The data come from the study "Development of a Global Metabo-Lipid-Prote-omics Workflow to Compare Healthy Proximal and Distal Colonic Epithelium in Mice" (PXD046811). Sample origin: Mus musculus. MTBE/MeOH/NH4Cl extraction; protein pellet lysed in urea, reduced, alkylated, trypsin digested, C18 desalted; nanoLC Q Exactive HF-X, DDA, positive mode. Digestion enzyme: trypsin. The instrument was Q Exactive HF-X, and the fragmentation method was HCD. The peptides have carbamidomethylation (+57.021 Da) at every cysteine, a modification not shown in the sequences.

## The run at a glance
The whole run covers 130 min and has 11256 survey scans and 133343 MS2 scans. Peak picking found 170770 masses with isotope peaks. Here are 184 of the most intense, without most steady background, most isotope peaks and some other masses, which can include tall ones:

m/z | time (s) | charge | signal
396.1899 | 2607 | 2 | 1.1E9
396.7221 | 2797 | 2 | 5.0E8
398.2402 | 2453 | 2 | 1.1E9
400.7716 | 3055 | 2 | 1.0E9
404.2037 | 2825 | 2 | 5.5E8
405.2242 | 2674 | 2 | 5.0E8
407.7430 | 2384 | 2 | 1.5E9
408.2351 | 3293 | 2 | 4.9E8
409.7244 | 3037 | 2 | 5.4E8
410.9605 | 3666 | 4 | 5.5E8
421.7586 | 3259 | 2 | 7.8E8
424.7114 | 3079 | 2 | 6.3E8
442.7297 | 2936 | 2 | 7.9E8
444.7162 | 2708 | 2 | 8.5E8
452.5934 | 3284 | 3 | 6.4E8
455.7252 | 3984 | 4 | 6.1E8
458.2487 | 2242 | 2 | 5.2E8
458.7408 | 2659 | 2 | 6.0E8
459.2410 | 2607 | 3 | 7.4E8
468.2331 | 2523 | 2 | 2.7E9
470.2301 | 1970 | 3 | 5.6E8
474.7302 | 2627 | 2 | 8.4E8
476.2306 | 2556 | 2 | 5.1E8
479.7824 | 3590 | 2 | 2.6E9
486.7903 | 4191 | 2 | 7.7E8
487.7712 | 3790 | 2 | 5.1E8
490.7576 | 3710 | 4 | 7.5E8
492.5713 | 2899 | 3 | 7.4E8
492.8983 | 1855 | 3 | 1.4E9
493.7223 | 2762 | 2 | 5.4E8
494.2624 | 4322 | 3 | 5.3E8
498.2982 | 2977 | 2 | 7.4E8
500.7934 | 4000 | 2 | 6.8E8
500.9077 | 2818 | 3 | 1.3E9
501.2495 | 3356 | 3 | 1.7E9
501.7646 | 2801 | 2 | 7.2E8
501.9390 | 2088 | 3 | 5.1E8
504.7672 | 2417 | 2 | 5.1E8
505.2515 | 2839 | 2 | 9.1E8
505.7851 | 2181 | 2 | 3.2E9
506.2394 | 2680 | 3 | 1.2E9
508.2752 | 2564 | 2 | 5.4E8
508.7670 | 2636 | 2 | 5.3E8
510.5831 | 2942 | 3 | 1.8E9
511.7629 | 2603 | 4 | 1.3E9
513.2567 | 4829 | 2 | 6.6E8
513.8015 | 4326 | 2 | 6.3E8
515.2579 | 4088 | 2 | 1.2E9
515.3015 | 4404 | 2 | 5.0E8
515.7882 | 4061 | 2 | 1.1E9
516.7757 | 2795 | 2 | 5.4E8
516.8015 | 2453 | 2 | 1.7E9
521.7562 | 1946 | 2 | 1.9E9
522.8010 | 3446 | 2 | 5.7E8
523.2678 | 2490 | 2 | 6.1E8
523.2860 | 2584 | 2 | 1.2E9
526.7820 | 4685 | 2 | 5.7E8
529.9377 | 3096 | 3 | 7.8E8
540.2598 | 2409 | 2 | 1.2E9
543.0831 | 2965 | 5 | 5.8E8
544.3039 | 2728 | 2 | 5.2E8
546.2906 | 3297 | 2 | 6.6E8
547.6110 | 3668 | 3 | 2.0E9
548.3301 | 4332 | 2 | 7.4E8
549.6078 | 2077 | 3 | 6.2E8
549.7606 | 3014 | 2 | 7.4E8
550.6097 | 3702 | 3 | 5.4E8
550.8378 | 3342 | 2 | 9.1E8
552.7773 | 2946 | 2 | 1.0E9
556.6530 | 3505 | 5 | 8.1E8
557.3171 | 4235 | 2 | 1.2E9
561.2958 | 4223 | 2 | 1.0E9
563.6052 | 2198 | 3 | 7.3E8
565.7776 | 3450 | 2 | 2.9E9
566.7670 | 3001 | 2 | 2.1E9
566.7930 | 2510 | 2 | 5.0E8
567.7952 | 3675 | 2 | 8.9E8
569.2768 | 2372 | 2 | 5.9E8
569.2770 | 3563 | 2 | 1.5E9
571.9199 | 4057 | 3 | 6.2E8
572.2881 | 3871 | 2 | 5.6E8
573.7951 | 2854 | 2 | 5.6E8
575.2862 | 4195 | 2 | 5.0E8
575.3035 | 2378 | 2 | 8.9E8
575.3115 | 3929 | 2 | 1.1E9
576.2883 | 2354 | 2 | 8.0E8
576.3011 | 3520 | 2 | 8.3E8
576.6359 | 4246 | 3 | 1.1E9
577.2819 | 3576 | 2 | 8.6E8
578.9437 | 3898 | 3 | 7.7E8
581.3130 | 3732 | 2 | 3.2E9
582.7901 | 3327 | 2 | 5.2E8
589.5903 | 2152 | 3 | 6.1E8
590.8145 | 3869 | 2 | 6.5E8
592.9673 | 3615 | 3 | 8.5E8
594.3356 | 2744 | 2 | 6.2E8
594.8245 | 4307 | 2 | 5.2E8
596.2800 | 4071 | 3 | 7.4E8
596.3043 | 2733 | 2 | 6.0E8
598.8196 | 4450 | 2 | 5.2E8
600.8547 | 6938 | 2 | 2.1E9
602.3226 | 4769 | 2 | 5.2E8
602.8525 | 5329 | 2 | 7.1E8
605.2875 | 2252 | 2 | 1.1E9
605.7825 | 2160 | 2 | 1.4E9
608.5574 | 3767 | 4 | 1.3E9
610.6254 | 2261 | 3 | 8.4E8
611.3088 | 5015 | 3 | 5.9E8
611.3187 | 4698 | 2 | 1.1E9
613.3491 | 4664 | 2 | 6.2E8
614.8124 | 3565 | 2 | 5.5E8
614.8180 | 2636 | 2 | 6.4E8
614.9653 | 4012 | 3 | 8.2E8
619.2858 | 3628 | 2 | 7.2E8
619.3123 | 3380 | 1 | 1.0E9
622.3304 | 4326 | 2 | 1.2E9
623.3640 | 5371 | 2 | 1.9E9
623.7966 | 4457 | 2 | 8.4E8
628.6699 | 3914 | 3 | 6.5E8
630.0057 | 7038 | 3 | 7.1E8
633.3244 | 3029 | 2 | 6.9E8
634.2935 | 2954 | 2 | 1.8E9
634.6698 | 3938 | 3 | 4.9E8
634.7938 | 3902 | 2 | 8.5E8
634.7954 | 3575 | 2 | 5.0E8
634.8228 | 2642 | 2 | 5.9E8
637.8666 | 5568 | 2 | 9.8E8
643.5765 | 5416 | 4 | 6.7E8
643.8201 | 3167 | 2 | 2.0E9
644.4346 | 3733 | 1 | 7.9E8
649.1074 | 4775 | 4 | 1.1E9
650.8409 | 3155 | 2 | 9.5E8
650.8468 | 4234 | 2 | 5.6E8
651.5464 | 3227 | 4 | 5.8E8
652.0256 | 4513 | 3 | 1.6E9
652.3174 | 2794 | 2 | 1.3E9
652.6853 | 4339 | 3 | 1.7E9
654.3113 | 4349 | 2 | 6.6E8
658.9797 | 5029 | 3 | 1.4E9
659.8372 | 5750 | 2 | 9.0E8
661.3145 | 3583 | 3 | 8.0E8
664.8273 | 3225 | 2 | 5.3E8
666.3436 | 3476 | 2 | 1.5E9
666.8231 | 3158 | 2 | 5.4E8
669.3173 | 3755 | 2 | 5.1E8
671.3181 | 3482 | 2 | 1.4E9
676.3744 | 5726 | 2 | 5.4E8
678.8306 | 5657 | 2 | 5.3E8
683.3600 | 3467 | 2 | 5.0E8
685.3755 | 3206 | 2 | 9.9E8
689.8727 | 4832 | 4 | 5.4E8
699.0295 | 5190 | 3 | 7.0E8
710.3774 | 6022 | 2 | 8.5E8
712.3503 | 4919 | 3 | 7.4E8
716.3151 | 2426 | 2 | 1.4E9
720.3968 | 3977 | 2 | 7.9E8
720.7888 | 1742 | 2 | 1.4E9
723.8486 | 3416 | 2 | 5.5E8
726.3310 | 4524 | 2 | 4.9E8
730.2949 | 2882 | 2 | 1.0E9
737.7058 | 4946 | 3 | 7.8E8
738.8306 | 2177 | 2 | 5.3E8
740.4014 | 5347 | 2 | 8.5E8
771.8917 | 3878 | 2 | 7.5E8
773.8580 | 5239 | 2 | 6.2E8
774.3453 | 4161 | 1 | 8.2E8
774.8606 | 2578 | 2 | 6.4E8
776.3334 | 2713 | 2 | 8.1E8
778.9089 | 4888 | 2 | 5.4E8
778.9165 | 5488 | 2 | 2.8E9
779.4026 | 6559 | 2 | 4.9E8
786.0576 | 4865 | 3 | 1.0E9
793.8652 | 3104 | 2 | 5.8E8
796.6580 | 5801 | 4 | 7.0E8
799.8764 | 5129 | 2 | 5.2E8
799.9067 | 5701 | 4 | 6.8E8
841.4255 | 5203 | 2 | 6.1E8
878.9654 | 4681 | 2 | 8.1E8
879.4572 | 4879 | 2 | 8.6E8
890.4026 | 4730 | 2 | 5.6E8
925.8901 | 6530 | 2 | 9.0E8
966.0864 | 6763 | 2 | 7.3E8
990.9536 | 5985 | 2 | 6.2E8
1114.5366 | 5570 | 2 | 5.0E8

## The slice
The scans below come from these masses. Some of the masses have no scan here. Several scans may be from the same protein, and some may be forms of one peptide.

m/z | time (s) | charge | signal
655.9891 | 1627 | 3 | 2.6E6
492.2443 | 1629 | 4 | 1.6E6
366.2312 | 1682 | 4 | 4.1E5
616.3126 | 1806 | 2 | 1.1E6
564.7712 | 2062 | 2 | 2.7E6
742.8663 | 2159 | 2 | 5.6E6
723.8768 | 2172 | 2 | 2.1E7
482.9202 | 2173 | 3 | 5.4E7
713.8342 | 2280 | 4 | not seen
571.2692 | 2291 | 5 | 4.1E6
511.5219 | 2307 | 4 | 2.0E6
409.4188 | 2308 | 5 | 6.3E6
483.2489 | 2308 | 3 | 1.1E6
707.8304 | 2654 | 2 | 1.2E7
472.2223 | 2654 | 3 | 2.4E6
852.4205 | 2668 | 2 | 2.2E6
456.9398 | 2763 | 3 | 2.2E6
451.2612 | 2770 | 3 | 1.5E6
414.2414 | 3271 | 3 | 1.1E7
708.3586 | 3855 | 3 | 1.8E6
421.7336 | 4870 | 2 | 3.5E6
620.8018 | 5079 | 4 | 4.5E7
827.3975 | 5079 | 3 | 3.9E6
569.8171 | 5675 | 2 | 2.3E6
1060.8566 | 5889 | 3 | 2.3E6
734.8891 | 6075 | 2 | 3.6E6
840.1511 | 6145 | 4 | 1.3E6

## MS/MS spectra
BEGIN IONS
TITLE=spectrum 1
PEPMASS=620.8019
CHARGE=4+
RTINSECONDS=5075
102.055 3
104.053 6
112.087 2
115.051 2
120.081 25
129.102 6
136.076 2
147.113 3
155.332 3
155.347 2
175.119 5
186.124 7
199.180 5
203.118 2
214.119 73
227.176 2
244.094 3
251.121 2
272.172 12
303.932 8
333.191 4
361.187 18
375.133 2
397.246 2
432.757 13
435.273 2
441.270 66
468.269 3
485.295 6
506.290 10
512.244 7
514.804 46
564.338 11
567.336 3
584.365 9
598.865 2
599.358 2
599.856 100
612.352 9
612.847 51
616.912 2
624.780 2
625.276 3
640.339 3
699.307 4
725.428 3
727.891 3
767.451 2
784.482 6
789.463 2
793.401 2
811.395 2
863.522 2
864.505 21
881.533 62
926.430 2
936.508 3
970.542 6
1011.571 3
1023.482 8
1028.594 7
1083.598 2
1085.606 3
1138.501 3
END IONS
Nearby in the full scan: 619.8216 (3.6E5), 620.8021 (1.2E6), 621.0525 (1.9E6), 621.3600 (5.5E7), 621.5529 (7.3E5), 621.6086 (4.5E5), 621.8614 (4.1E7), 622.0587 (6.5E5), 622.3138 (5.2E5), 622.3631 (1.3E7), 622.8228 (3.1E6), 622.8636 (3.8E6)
Annotation: immonium E at 102.055, immonium M at 104.053, immonium F at 120.081, y1-H2O at 129.102, y1 at 147.113, a2 at 199.180, b2 at 227.176, b4 at 435.273, y8^2+ at 512.244, y10-H2O^2+ at 624.780, y10-NH3^2+ at 625.276, y11^2+ at 699.307, b8-H2O at 789.463, y6-H2O at 793.401, y6 at 811.395, y7 at 926.430, b9 at 936.508, y8 at 1023.482, y9 at 1138.501
Suggested sequence: ILAHLTGTEFMQDPDEEFMKK
Confidence: 90%
From: PDZ and LIM domain protein 7 (Pdlim7, Q3TJD7)

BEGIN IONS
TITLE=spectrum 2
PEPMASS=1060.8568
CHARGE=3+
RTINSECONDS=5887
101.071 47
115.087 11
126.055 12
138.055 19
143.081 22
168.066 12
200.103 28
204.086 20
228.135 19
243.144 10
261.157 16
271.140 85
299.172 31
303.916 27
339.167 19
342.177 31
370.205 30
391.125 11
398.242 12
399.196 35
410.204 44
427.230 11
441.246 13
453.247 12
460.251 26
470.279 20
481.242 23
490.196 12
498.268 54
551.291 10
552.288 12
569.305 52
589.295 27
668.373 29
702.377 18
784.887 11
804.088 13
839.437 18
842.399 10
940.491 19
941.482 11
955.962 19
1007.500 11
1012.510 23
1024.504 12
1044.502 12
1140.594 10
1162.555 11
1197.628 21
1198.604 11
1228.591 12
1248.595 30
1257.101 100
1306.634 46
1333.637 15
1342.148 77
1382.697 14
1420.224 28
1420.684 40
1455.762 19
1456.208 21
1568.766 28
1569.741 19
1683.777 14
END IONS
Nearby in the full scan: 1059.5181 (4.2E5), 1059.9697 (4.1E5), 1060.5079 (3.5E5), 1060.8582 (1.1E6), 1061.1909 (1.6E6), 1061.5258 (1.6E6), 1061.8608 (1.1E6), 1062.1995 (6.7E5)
Annotation: immonium Q at 101.071, a2 at 115.087, b2 at 143.081, int. AQ at 200.103, int. LN at 228.135, a3 at 243.144, y2 at 261.157, b3 at 271.140, int. AGVA at 299.172, b4 at 342.177, int. GDW[+31.9898] at 391.125, b5 at 399.196, y4 at 460.251, b6-NH3 at 481.242, int. VGDW[+31.9898] at 490.196, b6 at 498.268, b7-H2O at 551.291, b7 at 569.305, y5 at 589.295, b8 at 668.373, y6 at 702.377, y15^2+ at 784.887, y7 at 839.437, y16^2+ at 842.399, y8 at 940.491, y18^2+ at 955.962, y19^2+ at 1012.510, y10 at 1140.594, y21-NH3^2+ at 1162.555, y11 at 1197.628, y22^2+ at 1228.591, y23-NH3^2+ at 1248.595, y23^2+ at 1257.101, y24^2+ at 1306.634, y25-NH3^2+ at 1333.637, y25^2+ at 1342.148, y13 at 1382.697, y15 at 1568.766, y16 at 1683.777
Suggested sequence: AAQAGVAVGDW[+31.9898]VLNIDGENAGSLTHIEAQNK
Confidence: 85%
From: PDZ and LIM domain protein 7 (Pdlim7, Q3TJD7)

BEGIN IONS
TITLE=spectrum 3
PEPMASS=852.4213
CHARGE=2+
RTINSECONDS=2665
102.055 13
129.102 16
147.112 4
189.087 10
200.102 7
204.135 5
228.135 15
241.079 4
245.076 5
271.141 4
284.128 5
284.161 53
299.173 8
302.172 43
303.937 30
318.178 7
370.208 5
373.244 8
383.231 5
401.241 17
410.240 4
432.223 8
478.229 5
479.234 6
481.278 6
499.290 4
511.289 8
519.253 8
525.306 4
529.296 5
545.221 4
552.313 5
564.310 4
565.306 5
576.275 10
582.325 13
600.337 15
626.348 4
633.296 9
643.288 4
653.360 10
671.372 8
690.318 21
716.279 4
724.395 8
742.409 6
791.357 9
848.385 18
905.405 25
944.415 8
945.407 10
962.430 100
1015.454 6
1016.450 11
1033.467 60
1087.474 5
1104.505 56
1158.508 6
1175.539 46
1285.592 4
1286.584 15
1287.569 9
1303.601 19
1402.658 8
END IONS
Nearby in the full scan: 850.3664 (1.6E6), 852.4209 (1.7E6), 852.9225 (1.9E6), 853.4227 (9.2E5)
Annotation: y1-H2O at 129.102, y1 at 147.112, b2 at 189.087, int. QA at 200.102, y2 at 204.135, int. VQ at 228.135, int. QAA at 271.141, b3-H2O at 284.161, int. VQA at 299.173, b3 at 302.172, y3 at 318.178, int. VQAA at 370.208, a4 at 373.244, b4-H2O at 383.231, b4 at 401.241, y4 at 432.223, b5-H2O at 511.289, y5 at 519.253, b5 at 529.296, y6 at 576.275, b6-H2O at 582.325, b6 at 600.337, y7 at 633.296, b7-H2O at 653.360, b7 at 671.372, y8 at 690.318, b8-H2O at 724.395, b8 at 742.409, y9 at 791.357, y10 at 848.385, y11 at 905.405, y12-H2O at 944.415, y12-NH3 at 945.407, y12 at 962.430, y13-H2O at 1015.454, y13-NH3 at 1016.450, y13 at 1033.467, y14-NH3 at 1087.474, y14 at 1104.505, y15-NH3 at 1158.508, y15 at 1175.539, y16-H2O at 1285.592, y16-NH3 at 1286.584, y16 at 1303.601, y17 at 1402.658
Suggested sequence: TSIVQAAAGGGTGGGSNNGK
Confidence: 99%
From: PDZ and LIM domain protein 7 (Pdlim7, Q3TJD7)

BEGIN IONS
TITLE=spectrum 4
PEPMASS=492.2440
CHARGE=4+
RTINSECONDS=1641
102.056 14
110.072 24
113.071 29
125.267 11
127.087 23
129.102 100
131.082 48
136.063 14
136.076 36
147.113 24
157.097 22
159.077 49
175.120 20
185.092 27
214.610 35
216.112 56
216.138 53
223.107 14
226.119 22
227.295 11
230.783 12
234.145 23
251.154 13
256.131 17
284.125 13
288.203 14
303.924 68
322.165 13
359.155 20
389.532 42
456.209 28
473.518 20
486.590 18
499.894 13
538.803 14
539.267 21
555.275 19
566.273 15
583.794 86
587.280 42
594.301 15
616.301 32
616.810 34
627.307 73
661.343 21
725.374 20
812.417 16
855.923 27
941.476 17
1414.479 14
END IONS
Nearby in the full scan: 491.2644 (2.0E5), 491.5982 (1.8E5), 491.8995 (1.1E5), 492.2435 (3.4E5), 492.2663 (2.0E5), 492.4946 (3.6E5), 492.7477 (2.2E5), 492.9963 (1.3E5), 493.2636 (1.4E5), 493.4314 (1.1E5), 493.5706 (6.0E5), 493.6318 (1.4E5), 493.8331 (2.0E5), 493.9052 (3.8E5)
Annotation: immonium E at 102.056, immonium H at 110.072, y1-H2O at 129.102, a2 at 131.082, y1 at 147.113, b2 at 159.077, y2-H2O at 216.138, y2 at 234.145, b3 at 256.131, int. PSSS at 359.155, y10^3+ at 389.532, int. PSSSP at 456.209, int. PSSSPV at 555.275, y10^2+ at 583.794, y11^2+ at 627.307, y13^2+ at 725.374, y7 at 812.417, y16^2+ at 855.923, y8 at 941.476
Suggested sequence: GTPSSSPVSPQESPKHESK
Confidence: 99%
From: Sorbin and SH3 domain-containing protein 1 (Sorbs1, Q62417)

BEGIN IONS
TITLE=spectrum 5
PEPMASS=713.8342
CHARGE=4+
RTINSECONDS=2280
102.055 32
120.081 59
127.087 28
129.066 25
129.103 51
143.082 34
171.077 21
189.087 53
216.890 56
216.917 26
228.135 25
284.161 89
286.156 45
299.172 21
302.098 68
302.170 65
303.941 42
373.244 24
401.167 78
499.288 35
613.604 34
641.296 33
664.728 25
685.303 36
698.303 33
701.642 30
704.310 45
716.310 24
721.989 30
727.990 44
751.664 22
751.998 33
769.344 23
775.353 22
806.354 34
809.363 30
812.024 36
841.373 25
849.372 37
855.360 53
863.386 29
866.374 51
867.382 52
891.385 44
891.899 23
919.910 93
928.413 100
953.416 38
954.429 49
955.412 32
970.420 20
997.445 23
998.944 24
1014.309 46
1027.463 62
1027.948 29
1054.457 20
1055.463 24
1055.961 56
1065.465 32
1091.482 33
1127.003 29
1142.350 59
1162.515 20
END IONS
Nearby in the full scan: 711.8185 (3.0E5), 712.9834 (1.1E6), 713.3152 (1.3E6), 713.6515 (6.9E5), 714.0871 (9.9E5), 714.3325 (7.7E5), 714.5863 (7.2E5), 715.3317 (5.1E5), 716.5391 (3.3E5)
Annotation: y1-H2O at 129.103, b2-H2O at 171.077, b2 at 189.087, b3-H2O at 284.161, int. VQA at 299.172, b3 at 302.170, y17^3+ at 613.604, y20^3+ at 685.303, y21^3+ at 704.310, y22^3+ at 727.990, y23^3+ at 751.664, y23^3+ isotope at 751.998, y24^3+ at 775.353, y16^2+ at 891.385, y17^2+ at 919.910, y18^2+ at 970.420, y19^2+ at 998.944, y20^2+ at 1027.463, y21^2+ at 1055.961, y8 at 1065.465, y22^2+ at 1091.482, y23^2+ at 1127.003, y24^2+ at 1162.515
Suggested sequence: TSIVQAAAGGGTGGGSNN[+0.9840]GKTPVCHQCHK
Confidence: 70%
Other candidates: TSIVQAAAGGGTGGGSN[+0.9840]NGKTPVCHQCHK (15%)
The site of the modification is ambiguous.
From: PDZ and LIM domain protein 7 (Pdlim7, Q3TJD7)

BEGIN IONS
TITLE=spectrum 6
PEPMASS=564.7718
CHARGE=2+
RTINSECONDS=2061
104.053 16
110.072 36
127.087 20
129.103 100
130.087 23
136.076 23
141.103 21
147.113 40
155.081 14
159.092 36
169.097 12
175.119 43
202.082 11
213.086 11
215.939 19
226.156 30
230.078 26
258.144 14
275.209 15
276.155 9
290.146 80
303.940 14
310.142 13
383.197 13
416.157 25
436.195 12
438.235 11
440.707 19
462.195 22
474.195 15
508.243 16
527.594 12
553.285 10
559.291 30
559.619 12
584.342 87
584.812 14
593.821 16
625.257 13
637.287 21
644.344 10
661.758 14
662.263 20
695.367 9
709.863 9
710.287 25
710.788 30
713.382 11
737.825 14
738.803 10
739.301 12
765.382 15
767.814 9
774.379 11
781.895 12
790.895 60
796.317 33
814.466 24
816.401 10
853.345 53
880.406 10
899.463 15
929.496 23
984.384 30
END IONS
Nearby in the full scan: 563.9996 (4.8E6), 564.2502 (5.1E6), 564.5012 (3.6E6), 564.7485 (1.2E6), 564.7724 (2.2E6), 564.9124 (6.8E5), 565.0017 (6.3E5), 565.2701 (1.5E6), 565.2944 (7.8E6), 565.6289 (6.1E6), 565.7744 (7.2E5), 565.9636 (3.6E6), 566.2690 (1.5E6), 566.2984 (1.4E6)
Annotation: y1-H2O at 129.103, y1-NH3 at 130.087, y1 at 147.113, immonium W at 159.092, a2 at 202.082, b2 at 230.078, y2 at 275.209, int. PPD at 310.142, b3 at 416.157, int. PPDK at 438.235, y5 at 584.342, y6-H2O at 695.367, y6 at 713.382, b6 at 739.301, y7 at 899.463
Suggested sequence: NDWEPPDKK
Confidence: 99%
From: a variant or close relative of Sorbin and SH3 domain-containing protein 1 (Sorbs1, Q62417)
Likely also present: APKPDGPGGGPGGSHMGGNYGDDR/4 at m/z 564.00, with b2 at 169.097, y1 at 175.119, y2 at 290.146, y4 at 462.195, y5 at 625.257, y7 at 796.317, y8 at 853.345, y9 at 984.384

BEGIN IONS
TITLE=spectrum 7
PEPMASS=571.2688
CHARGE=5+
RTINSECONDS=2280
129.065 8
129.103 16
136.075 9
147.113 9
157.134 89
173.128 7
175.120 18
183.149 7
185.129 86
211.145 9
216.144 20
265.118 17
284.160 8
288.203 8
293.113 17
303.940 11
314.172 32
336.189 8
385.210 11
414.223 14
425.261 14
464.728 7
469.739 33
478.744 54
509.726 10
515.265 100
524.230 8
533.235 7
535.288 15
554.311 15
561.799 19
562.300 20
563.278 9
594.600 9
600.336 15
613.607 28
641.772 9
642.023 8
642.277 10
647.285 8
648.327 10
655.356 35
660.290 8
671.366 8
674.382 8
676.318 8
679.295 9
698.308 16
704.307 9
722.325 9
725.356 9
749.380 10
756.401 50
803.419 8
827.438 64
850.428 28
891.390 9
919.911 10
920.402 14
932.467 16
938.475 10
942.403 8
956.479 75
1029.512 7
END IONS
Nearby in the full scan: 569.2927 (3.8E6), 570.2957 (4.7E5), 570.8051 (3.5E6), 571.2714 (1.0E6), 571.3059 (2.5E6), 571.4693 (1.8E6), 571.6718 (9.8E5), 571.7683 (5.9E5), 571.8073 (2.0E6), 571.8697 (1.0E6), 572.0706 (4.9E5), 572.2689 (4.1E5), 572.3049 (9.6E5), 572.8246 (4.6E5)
Compared with scan 3, this peptide measures about 1148.48 Da heavier. The peaks in common include that scan's b6, b7 and y1.
Annotation: y1-H2O at 129.103, y1 at 147.113, b3-H2O at 284.160, y8^2+ at 533.235, y16^3+ at 594.600, b6 at 600.336, y17^3+ at 613.607, y18^3+ at 647.285, b7 at 671.366, y11^2+ at 676.318, y21^3+ at 704.307, y16^2+ at 891.390, y17^2+ at 919.911
Suggested sequence: TSIVQAAAGGGTGGGSNN[+0.9840]GKTPVCHQCHK
Confidence: 75%
Other candidates: TSIVQAAAGGGTGGGSN[+0.9840]NGKTPVCHQCHK (10%)
The site of the modification is ambiguous.
From: PDZ and LIM domain protein 7 (Pdlim7, Q3TJD7)

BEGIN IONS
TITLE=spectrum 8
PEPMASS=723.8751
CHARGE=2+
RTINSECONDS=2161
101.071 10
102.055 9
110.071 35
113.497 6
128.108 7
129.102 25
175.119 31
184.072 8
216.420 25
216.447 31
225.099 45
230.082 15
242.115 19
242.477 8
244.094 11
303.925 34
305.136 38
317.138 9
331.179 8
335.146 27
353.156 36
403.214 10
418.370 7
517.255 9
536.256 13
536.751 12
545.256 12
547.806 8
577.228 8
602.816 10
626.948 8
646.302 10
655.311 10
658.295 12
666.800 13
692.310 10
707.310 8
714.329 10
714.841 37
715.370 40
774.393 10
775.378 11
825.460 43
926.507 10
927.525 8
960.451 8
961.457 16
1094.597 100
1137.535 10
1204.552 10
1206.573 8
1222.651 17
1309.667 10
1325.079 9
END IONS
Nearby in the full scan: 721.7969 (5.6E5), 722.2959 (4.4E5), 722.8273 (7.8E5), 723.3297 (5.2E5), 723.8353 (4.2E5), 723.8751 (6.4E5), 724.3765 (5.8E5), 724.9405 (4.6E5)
Annotation: immonium Q at 101.071, immonium H at 110.071, y1 at 175.119, b2 at 225.099, b3-H2O at 335.146, b3 at 353.156, y10^2+ at 547.806, p-NH3^2+ at 715.370, y7 at 825.460, y8 at 926.507, y10 at 1094.597, y11 at 1222.651
Suggested sequence: HSQPATPTPLQNR
Confidence: 99%
From: PDZ and LIM domain protein 7 (Pdlim7, Q3TJD7)

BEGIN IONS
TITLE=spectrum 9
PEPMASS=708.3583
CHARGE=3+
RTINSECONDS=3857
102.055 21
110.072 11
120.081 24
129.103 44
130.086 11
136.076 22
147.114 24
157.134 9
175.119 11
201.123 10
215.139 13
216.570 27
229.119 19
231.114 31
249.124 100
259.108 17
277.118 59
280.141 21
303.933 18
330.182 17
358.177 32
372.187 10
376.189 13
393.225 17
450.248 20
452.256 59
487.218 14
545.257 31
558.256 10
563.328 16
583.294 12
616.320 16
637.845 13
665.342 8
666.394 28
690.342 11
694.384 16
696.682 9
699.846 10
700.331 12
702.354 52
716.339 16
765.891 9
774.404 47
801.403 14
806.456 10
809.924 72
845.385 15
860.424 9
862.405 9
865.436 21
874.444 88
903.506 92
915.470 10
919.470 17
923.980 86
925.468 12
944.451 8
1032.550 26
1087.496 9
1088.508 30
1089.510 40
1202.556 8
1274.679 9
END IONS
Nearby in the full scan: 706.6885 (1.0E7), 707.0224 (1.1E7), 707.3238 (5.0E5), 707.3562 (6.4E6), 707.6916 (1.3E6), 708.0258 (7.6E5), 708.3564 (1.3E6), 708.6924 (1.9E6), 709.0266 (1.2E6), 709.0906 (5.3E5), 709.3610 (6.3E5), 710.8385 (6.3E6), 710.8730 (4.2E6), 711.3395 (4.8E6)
Annotation: a1 at 102.055, immonium F at 120.081, y1-H2O at 129.103, y1-NH3 at 130.086, y1 at 147.114, y2-NH3 at 201.123, int. VE at 229.119, a2 at 249.124, b2-H2O at 259.108, b2 at 277.118, b3-H2O at 358.177, int. NKE at 372.187, b3 at 376.189, y8^2+ at 452.256, b4-H2O at 487.218, b5-H2O at 558.256, y15^3+ at 583.294, y16^3+ at 616.320, y11^2+ at 637.845, y17^3+ at 665.342, y12^2+ at 694.384, p-H2O^3+ at 702.354, y13-NH3^2+ at 765.891, y13^2+ at 774.404, y14-NH3^2+ at 801.403, y7 at 806.456, y14^2+ at 809.924, y15-H2O^2+ at 865.436, y15^2+ at 874.444, y8 at 903.506, y16-NH3^2+ at 915.470, y16^2+ at 923.980, b16-H2O^2+ at 944.451, y9 at 1032.550, b10-H2O at 1202.556, y11 at 1274.679
Suggested sequence: EFVEACLNKEPSFRPTAK
Confidence: 99%
From: Serine/threonine-protein kinase 24 (Stk24, Q99KH8)

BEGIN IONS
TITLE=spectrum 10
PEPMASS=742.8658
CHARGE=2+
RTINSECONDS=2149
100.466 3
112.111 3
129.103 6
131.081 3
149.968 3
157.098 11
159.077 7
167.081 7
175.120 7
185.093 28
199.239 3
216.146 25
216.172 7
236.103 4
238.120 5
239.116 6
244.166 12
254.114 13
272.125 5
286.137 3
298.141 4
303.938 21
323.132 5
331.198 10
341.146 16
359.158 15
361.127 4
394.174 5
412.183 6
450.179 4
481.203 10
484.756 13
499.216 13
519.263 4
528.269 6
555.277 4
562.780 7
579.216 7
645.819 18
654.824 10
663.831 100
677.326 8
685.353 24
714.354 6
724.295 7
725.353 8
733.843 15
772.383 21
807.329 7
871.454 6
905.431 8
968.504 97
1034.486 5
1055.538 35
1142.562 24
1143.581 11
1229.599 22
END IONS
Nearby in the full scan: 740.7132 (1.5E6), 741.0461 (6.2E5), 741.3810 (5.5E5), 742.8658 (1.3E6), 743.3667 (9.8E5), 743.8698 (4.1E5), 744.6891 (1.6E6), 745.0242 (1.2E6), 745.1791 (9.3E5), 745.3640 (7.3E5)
Annotation: y1-H2O at 129.103, a2 at 131.081, int. PS-CO at 157.098, b2 at 159.077, int. PS-H2O at 167.081, int. PS at 185.093, b3-H2O at 238.120, y2 at 244.166, int. PSS-H2O at 254.114, int. PSS at 272.125, int. TPS at 286.137, y3 at 331.198, int. PSSS at 359.158, b5-H2O at 412.183, y9^2+ at 484.756, b6-H2O at 499.216, y10-H2O^2+ at 519.263, y10^2+ at 528.269, int. PSSSPV at 555.277, y11-H2O^2+ at 562.780, y13-H2O^2+ at 654.824, y13^2+ at 663.831, y6 at 685.353, y14^2+ at 714.354, y7 at 772.383, y8 at 871.454, y9 at 968.504, y10 at 1055.538, y11 at 1142.562, y12 at 1229.599
Suggested sequence: GTPSSSPVSPQESPK
Confidence: 99%
From: Sorbin and SH3 domain-containing protein 1 (Sorbs1, Q62417)

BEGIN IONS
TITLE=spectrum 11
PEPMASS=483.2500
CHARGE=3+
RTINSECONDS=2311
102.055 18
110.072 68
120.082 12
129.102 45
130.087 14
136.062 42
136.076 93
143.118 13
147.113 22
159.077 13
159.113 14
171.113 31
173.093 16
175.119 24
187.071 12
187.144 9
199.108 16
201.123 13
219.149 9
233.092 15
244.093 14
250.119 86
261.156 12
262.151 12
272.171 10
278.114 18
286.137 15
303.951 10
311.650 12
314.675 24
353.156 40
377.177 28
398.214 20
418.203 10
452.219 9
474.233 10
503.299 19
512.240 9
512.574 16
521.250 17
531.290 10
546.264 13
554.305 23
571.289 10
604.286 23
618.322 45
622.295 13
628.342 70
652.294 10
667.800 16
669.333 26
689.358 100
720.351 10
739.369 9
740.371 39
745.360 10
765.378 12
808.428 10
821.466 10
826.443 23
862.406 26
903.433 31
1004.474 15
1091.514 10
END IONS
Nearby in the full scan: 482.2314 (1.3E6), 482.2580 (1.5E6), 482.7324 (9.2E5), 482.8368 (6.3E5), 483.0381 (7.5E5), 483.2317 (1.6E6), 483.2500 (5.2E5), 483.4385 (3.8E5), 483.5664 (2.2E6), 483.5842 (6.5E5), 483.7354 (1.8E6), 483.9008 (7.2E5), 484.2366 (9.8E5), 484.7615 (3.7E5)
Compared with scan 8, this peptide measures about 0.99 Da heavier. The peaks in common include that scan's b3 and y1. Moved by the same mass: that scan's y7 to 826.443.
Annotation: immonium H at 110.072, y1 at 175.119, b6^2+ at 311.650, y5^2+ at 314.675, b3 at 353.156, y3 at 418.203, b5 at 521.250, y4 at 531.290, b11-NH3^2+ at 571.289, b6-H2O at 604.286, b6 at 622.295, y5 at 628.342, y7-H2O at 808.428, y7 at 826.443
Suggested sequence: HSQPATPTPLQN[+0.9840]R
Confidence: 95%
Other candidates: HSQPATPTPLQ[+0.9840]NR (5%)
The site of the modification is ambiguous.
From: PDZ and LIM domain protein 7 (Pdlim7, Q3TJD7)

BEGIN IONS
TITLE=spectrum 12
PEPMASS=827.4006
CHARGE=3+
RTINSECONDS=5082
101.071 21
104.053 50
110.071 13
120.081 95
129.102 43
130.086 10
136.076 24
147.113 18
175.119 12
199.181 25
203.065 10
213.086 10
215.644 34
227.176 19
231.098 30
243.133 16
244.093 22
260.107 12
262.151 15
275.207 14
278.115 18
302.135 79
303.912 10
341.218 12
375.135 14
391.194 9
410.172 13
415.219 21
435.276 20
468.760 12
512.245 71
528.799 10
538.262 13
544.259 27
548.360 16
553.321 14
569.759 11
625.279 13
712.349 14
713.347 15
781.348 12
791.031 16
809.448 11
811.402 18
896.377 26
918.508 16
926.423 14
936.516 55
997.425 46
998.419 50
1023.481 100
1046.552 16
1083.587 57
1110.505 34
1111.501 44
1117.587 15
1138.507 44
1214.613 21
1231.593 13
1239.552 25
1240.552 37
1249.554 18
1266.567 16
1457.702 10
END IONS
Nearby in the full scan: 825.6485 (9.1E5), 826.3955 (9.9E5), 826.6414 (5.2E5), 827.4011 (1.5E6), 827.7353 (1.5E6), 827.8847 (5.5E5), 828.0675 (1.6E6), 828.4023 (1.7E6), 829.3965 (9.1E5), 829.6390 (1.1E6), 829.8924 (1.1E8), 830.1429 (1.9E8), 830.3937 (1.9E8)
The same neutral mass as scan 1, in a different charge state and at about the same time. Recurring here: that scan's b4, b9, y1, y6, y7, y8, y8^2+ and y9.
Annotation: immonium Q at 101.071, immonium M at 104.053, immonium H at 110.071, immonium F at 120.081, y1-H2O at 129.102, y1-NH3 at 130.086, y1 at 147.113, a2 at 199.181, int. DP at 213.086, b2 at 227.176, int. TE at 231.098, int. QD at 244.093, int. MQ at 260.107, y2 at 275.207, int. MQD at 375.135, b4 at 435.276, b9^2+ at 468.760, y8^2+ at 512.245, b5 at 548.360, y4 at 553.321, y9^2+ at 569.759, y10-NH3^2+ at 625.279, y6 at 811.402, b9-H2O at 918.508, y7 at 926.423, b9 at 936.516, y8 at 1023.481, b10 at 1083.587, y9 at 1138.507, b11 at 1214.613, y10-NH3 at 1249.554, y10 at 1266.567, b13 at 1457.702
Suggested sequence: ILAHLTGTEFMQDPDEEFMKK
Confidence: 99%
From: PDZ and LIM domain protein 7 (Pdlim7, Q3TJD7)

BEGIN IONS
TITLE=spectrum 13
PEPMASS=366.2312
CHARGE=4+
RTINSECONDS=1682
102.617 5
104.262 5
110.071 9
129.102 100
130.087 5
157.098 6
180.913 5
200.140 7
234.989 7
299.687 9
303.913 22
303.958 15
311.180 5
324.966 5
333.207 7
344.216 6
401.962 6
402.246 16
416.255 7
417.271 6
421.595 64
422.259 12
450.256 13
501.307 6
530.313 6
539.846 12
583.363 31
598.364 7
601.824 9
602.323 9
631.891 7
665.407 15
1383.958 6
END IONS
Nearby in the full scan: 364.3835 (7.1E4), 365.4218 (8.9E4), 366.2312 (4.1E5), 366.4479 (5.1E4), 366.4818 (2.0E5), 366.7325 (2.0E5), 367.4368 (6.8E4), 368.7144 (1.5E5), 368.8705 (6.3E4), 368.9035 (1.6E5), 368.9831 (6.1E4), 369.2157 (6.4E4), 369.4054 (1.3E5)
Annotation: b2 at 200.140, y5^2+ at 299.687, y3 at 402.246, y11^3+ at 421.595, y4 at 501.307, y9^2+ at 539.846, y10^2+ at 583.363, y5 at 598.364, y11^2+ at 631.891, int. PSVRPK at 665.407
Suggested sequence: AKPSVRPKPVLNR
Confidence: 99%
From: SH3 and PX domain-containing protein 2A (Sh3pxd2a, O89032)

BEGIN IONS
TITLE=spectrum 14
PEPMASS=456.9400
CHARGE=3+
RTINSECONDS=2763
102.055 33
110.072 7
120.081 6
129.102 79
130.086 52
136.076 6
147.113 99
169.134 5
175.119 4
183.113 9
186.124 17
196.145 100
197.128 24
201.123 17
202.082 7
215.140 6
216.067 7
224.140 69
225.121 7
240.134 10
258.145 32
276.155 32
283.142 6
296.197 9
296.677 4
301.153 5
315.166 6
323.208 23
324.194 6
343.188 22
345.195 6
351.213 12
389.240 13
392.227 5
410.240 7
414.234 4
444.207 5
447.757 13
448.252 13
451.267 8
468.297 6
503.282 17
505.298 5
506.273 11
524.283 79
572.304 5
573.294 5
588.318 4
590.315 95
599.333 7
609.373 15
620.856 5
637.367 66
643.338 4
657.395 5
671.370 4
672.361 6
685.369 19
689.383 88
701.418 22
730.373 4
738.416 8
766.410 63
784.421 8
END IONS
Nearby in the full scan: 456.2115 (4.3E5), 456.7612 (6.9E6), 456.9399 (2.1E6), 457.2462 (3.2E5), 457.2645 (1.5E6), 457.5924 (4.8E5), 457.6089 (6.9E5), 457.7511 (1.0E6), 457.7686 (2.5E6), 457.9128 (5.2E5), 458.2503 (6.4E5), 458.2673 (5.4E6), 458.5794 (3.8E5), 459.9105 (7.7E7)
Annotation: immonium E at 102.055, immonium H at 110.072, b2^2+ at 129.102, y1-NH3 at 130.086, y1 at 147.113, b8^2+ at 451.267, y4 at 468.297, y5 at 599.333, y11^2+ at 620.856, b6 at 657.395
Suggested sequence: KKITGEIMHALK
Confidence: 99%
From: PDZ and LIM domain protein 7 (Pdlim7, Q3TJD7)

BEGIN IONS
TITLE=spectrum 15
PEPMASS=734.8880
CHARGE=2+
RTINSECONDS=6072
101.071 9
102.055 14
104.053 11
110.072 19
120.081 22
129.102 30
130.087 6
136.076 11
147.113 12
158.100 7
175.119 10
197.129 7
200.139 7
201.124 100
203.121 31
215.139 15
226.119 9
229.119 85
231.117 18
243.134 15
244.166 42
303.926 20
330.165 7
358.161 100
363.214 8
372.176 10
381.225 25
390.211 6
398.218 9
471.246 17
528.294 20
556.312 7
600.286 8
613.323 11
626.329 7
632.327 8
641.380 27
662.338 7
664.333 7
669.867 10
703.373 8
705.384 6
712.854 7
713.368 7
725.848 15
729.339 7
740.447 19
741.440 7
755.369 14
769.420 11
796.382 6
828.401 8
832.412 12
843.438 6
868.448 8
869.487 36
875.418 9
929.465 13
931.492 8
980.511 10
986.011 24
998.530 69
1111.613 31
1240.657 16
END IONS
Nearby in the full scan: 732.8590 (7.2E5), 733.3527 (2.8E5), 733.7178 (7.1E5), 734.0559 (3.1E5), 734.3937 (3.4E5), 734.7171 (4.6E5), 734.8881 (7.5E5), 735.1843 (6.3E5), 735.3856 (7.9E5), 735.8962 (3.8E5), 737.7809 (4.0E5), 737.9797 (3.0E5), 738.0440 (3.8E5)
Annotation: immonium E at 102.055, immonium H at 110.072, immonium F at 120.081, y1-H2O at 129.102, y1-NH3 at 130.087, y1 at 147.113, a2 at 201.124, int. LE-CO at 215.139, b2 at 229.119, int. LE at 243.134, y2 at 244.166, a3 at 330.165, b3 at 358.161, y3-H2O at 363.214, int. EIE at 372.176, y3 at 381.225, int. LFH at 398.218, b4 at 471.246, y4 at 528.294, y9^2+ at 556.312, b5 at 600.286, y5 at 641.380, y6 at 740.447, b7 at 828.401, y7 at 869.487, y8 at 998.530, y9 at 1111.613, y10 at 1240.657
Suggested sequence: DLEIEEVLFHPK
Confidence: 99%
From: Complement factor B (Cfb, P04186)

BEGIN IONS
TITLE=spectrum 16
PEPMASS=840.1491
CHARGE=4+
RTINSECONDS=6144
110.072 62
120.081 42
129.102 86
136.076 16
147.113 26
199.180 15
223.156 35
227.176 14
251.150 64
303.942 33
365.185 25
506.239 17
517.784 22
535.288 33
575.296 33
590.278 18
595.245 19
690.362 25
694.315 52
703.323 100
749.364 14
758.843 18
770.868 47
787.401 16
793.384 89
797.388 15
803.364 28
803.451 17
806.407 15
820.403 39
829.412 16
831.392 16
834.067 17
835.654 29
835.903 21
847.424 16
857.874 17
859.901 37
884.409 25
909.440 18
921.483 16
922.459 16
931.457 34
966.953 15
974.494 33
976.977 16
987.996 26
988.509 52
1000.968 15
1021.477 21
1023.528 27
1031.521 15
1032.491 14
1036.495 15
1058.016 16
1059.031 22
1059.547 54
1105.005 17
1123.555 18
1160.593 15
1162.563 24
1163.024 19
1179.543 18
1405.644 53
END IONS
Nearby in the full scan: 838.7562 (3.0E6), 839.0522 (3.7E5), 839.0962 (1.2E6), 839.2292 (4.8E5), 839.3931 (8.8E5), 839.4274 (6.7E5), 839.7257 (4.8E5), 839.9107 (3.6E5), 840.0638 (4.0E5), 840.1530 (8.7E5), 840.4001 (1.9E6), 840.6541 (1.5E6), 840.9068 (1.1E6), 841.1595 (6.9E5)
Annotation: immonium H at 110.072, immonium F at 120.081, y1-H2O at 129.102, y1 at 147.113, a2 at 223.156, b2 at 251.150, y2 at 365.185, b9^2+ at 517.784, y4 at 535.288, b10^2+ at 575.296, y10^2+ at 590.278, b5 at 595.245, b6 at 694.315, y12^2+ at 703.323, y13-H2O^2+ at 758.843, b13^2+ at 770.868, b7 at 793.384, y6 at 797.388, y14^2+ at 803.364, b14^2+ at 820.403, p-H2O^4+ at 835.654, p-NH3^4+ at 835.903, y15^2+ at 859.901, y7 at 884.409, y16^2+ at 909.440, b8 at 921.483, y17^2+ at 966.953, b17^2+ at 976.977, y8 at 1021.477, y27^3+ at 1036.495, y19^2+ at 1105.005, y10 at 1179.543, y12 at 1405.644
Suggested sequence: HLNDDVVKIDFEDVIAEPEGTHSFDGIW[+31.9898]K
Confidence: 90%
From: Caveolin-1 (Cav1, P49817)

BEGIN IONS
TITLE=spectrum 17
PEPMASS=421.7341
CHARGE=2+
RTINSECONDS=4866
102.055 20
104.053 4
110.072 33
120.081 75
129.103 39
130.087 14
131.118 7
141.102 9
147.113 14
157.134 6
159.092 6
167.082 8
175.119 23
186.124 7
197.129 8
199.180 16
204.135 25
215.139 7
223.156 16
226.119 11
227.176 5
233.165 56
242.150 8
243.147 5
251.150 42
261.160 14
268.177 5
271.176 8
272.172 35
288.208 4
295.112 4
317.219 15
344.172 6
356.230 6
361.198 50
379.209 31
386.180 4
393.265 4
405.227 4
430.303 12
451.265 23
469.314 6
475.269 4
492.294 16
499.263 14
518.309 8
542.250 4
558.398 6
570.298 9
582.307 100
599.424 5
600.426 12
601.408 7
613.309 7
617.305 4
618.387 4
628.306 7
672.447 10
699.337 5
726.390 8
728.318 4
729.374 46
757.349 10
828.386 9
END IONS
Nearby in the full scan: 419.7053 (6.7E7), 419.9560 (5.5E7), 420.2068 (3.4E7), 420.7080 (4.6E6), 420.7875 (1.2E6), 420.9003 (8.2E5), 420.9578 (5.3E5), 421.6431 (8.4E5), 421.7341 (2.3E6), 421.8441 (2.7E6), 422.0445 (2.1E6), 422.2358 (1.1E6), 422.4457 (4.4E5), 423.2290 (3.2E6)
Annotation: none made
Suggested sequence: unknown
A peptide near this m/z would explain some peaks: HLQLAIRNDEELNKLLGK/5 at m/z 421.64, with y1 at 147.113, y2 at 204.135, b2 at 251.150, y3 at 317.219, b3 at 379.209, y4 at 430.303, b4 at 492.294, y5 at 558.398

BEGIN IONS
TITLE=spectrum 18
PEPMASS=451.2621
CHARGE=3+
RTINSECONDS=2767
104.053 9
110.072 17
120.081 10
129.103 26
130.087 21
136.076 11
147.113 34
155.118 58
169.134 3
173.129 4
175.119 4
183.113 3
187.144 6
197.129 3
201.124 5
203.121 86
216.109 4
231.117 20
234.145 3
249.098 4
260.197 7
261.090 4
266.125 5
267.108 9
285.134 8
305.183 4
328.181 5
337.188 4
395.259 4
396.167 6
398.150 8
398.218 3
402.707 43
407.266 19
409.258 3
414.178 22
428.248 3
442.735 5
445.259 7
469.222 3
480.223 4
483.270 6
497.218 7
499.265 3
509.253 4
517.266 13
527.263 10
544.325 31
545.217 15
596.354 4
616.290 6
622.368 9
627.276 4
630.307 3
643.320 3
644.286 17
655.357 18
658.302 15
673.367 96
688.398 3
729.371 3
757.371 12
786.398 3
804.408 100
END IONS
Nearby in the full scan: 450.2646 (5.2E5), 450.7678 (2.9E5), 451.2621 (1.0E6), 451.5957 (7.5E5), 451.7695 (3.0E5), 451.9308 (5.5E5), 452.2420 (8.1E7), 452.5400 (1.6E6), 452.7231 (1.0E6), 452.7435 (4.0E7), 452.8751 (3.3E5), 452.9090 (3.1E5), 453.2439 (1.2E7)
Annotation: y1-H2O at 129.103, y1-NH3 at 130.087, y1 at 147.113, y2 at 234.145, y3 at 305.183, b7-H2O^2+ at 409.258, p-H2O^3+ at 445.259, y5 at 517.266, b5-NH3 at 622.368
Suggested sequence: QLLRQPVPDASK
Confidence: 90%
From: PDZ and LIM domain protein 7 (Pdlim7, Q3TJD7)
Likely also present: VMEHFIK/2 at m/z 452.24, with b2 at 231.117, y2 at 260.197, y3 at 407.266, b4 at 497.218, y4 at 544.325, b5 at 644.286, y5 at 673.367, b6 at 757.371, y6 at 804.408

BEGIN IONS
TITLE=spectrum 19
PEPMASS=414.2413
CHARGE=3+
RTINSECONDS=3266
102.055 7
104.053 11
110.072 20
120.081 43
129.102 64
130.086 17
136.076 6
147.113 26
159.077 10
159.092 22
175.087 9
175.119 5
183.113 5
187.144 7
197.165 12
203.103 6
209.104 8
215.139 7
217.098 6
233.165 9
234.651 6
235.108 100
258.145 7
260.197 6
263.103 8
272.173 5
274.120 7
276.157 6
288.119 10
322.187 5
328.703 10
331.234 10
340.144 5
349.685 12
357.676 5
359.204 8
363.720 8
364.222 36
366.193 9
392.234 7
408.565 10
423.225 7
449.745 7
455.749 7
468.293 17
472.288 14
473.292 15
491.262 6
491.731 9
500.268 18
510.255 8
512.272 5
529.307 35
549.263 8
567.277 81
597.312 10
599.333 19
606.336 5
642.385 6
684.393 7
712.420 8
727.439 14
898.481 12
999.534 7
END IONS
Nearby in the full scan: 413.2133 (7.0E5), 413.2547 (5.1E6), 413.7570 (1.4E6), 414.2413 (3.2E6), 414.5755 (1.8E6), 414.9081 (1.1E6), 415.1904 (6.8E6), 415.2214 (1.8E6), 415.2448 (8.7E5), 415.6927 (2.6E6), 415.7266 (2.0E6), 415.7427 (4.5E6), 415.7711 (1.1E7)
Compared with scan 14, this peptide measures about 128.10 Da lighter. Recurring here: that scan's y1, y4 and y5.
Annotation: immonium E at 102.055, immonium M at 104.053, immonium H at 110.072, y1-H2O at 129.102, y1-NH3 at 130.086, y1 at 147.113, y4^2+ at 234.651, y2 at 260.197, int. TGE at 288.119, int. HAL at 322.187, y3 at 331.234, int. MHA at 340.144, p-NH3^3+ at 408.565, y8^2+ at 449.745, b8^2+ at 455.749, y4 at 468.293, b9^2+ at 491.262, y9^2+ at 500.268, b5-NH3 at 512.272, y5 at 599.333, b6 at 642.385, y6 at 712.420, y8 at 898.481, y9 at 999.534
Suggested sequence: KITGEIMHALK
Confidence: 99%
From: PDZ and LIM domain protein 7 (Pdlim7, Q3TJD7)

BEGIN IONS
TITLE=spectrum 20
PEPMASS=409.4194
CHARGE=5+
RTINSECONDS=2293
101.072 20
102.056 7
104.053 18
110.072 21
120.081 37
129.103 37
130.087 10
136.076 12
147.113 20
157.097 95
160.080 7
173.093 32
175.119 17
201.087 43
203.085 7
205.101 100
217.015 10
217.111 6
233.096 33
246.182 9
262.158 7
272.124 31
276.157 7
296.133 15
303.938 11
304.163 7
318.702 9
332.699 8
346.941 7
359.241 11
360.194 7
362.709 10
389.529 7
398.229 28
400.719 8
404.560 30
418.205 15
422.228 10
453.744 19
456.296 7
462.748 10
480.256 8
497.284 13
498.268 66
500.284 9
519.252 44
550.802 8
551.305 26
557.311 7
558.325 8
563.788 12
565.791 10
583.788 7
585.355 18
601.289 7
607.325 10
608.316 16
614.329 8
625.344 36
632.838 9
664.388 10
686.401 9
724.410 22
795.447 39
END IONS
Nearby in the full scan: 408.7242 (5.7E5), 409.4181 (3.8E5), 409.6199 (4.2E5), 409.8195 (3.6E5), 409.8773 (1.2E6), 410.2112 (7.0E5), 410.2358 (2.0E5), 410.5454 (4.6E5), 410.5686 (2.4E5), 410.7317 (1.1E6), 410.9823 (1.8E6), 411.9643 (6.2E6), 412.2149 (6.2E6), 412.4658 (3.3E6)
Annotation: immonium Q at 101.072, immonium E at 102.056, immonium H at 110.072, immonium F at 120.081, y1 at 175.119, b5^2+ at 276.157, y2 at 304.163, b6^2+ at 332.699, y3 at 418.205, b11^3+ at 422.228, y12^3+ at 498.268, b9^2+ at 500.284, y4 at 519.252, b5 at 551.305, int. PTHHQ at 601.289, y5-H2O at 614.329, b11^2+ at 632.838, b6 at 664.388
Suggested sequence: RHTGVIPTHHQFITNER
Confidence: 99%
From: Sorbin and SH3 domain-containing protein 1 (Sorbs1, Q62417)
Likely also present: TMAEAVQNHVK/3 at m/z 409.88, with y1 at 147.113, b2 at 233.096, y2 at 246.182, y4 at 497.284, y5 at 625.344, y6 at 724.410, y7 at 795.447

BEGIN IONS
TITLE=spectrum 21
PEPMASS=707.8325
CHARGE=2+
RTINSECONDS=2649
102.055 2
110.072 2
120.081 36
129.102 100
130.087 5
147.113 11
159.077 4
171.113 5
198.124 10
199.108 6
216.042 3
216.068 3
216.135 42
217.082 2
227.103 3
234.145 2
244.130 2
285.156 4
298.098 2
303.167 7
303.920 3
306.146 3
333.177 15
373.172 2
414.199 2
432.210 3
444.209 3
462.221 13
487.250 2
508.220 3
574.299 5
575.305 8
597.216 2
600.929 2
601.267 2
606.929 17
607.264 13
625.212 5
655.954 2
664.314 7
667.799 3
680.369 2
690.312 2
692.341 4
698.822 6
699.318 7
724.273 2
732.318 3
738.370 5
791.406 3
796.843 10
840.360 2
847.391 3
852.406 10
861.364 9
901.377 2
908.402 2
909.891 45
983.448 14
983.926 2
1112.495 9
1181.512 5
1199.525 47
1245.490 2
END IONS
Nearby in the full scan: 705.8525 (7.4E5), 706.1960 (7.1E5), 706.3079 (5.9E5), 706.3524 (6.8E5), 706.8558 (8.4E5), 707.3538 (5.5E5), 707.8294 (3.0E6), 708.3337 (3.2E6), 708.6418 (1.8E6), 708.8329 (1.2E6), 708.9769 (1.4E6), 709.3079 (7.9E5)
Annotation: immonium E at 102.055, y1-H2O at 129.102, y1-NH3 at 130.087, y1 at 147.113, b2-H2O at 198.124, b2-NH3 at 199.108, b2 at 216.135, int. SE at 217.082, b3-H2O at 285.156, b3 at 303.167, y3 at 333.177, b4-H2O at 414.199, b4 at 432.210, y4-H2O at 444.209, y4 at 462.221, y5 at 575.305, y11^2+ at 664.314, p-H2O^2+ at 698.822, p-NH3^2+ at 699.318, y6 at 738.370, b7 at 840.360, y7 at 852.406, y8 at 983.448, y9 at 1112.495, y10-H2O at 1181.512, y10 at 1199.525
Suggested sequence: SKSEMNYIEGEK
Confidence: 99%
From: Sorbin and SH3 domain-containing protein 1 (Sorbs1, Q62417)

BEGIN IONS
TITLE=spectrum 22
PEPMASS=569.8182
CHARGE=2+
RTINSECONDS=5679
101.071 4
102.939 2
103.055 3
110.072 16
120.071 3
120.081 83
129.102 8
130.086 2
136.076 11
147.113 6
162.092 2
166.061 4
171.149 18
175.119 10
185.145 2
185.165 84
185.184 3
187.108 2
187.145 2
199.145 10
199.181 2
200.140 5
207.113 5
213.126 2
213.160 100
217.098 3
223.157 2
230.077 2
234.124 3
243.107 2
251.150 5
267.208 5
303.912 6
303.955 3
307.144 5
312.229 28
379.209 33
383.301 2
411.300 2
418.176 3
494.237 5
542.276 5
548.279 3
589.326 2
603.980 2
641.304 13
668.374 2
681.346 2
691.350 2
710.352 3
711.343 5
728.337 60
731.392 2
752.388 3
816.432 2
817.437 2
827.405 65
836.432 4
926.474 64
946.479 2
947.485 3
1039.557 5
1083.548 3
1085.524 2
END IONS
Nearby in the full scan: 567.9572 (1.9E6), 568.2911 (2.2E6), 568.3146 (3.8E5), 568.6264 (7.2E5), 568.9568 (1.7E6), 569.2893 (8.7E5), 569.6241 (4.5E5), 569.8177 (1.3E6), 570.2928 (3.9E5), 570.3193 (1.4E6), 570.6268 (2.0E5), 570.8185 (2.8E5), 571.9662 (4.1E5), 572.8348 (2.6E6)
Annotation: immonium F at 120.081, int. VV-CO at 171.149, y1 at 175.119, a2 at 185.165, int. VS at 187.108, int. VV at 199.145, b2 at 213.160, b3 at 312.229, y3 at 379.209, a4 at 383.301, b4 at 411.300, y4 at 494.237, y5 at 641.304, y6 at 728.337, y7 at 827.405, y8 at 926.474, y9 at 1039.557
Suggested sequence: VLVVSFDGFR
Confidence: 99%
From: Ectonucleotide pyrophosphatase/phosphodiesterase family member 5 (Enpp5, Q9EQG7)

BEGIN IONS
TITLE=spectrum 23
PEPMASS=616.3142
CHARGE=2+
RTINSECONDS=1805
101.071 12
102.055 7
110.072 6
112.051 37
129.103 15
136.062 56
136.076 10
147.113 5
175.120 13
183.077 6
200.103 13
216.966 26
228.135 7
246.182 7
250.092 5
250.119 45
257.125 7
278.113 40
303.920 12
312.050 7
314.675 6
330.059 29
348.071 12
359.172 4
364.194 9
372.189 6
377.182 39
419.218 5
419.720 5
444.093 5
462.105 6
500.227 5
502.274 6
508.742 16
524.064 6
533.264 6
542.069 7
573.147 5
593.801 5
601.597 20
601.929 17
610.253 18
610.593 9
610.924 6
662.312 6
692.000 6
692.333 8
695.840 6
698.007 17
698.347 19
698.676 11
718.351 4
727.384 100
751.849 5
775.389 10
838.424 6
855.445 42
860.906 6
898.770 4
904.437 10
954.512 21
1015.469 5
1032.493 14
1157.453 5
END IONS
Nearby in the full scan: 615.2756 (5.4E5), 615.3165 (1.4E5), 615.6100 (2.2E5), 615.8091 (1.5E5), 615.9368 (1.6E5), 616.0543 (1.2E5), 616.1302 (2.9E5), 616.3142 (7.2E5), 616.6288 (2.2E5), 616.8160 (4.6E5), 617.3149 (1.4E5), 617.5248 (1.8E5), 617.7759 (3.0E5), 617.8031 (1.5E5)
Annotation: immonium Q at 101.071, immonium Y at 136.076, y1 at 175.120, a2 at 250.119, b2 at 278.113, b3-H2O at 359.172, y6^2+ at 364.194, b3 at 377.182, y4 at 502.274, y6 at 727.384, y7-NH3 at 838.424, y7 at 855.445, y8 at 954.512
Suggested sequence: NYVQPQAQQR
Confidence: 85%
From: a variant or close relative of Sorbin and SH3 domain-containing protein 1 (Sorbs1, Q62417)
Likely also present: AQQELEEQTR/2 at m/z 616.30, with b2 at 200.103, y4 at 533.264, y5 at 662.312, y7 at 904.437, y8 at 1032.493

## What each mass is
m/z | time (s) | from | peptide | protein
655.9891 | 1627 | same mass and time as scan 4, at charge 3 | GTPSSSPVSPQESPKHESK | Sorbs1
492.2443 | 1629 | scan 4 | GTPSSSPVSPQESPKHESK | Sorbs1
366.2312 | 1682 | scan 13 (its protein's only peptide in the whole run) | AKPSVRPKPVLNR | Sh3pxd2a (rests on one peptide)
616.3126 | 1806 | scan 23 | NYVQPQAQQR | a variant or close relative of Sorbs1
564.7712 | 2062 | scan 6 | NDWEPPDKK | a variant or close relative of Sorbs1
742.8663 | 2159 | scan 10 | GTPSSSPVSPQESPK | Sorbs1
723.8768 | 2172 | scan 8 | HSQPATPTPLQNR | Pdlim7
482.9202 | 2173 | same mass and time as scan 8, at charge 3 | HSQPATPTPLQNR | Pdlim7
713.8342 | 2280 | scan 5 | TSIVQAAAGGGTGGGSNN[+0.9840]GKTPVCHQCHK (site uncertain) | Pdlim7
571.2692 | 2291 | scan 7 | TSIVQAAAGGGTGGGSNN[+0.9840]GKTPVCHQCHK (site uncertain) | Pdlim7
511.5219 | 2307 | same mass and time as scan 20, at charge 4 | RHTGVIPTHHQFITNER | Sorbs1
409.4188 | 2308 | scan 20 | RHTGVIPTHHQFITNER | Sorbs1
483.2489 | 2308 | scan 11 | HSQPATPTPLQN[+0.9840]R (site uncertain) | Pdlim7
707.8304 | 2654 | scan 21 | SKSEMNYIEGEK | Sorbs1
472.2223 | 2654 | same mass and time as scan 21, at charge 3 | SKSEMNYIEGEK | Sorbs1
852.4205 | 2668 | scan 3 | TSIVQAAAGGGTGGGSNNGK | Pdlim7
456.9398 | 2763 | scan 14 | KKITGEIMHALK | Pdlim7
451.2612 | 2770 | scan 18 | QLLRQPVPDASK | Pdlim7
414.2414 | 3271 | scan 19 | KITGEIMHALK | Pdlim7
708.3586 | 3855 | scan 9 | EFVEACLNKEPSFRPTAK | Stk24
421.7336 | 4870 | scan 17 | unknown | -
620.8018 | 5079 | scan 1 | ILAHLTGTEFMQDPDEEFMKK | Pdlim7
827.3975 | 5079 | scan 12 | ILAHLTGTEFMQDPDEEFMKK | Pdlim7
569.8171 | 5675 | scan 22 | VLVVSFDGFR | Enpp5
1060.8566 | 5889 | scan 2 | AAQAGVAVGDW[+31.9898]VLNIDGENAGSLTHIEAQNK | Pdlim7
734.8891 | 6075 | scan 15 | DLEIEEVLFHPK | Cfb
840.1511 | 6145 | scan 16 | HLNDDVVKIDFEDVIAEPEGTHSFDGIW[+31.9898]K | Cav1

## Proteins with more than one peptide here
- Scans 1, 2, 3, 5, 7, 8, 11, 12, 14, 18 and 19: 8 peptides of PDZ and LIM domain protein 7 (Pdlim7, Q3TJD7). These scans cover residues 39-69, 134-145, 169-189, 246-287 and 346-357 of its 457 residues.
- Scans 4, 6, 10, 20, 21 and 23: 6 peptides of Sorbin and SH3 domain-containing protein 1 (Sorbs1, Q62417) or of its close relatives.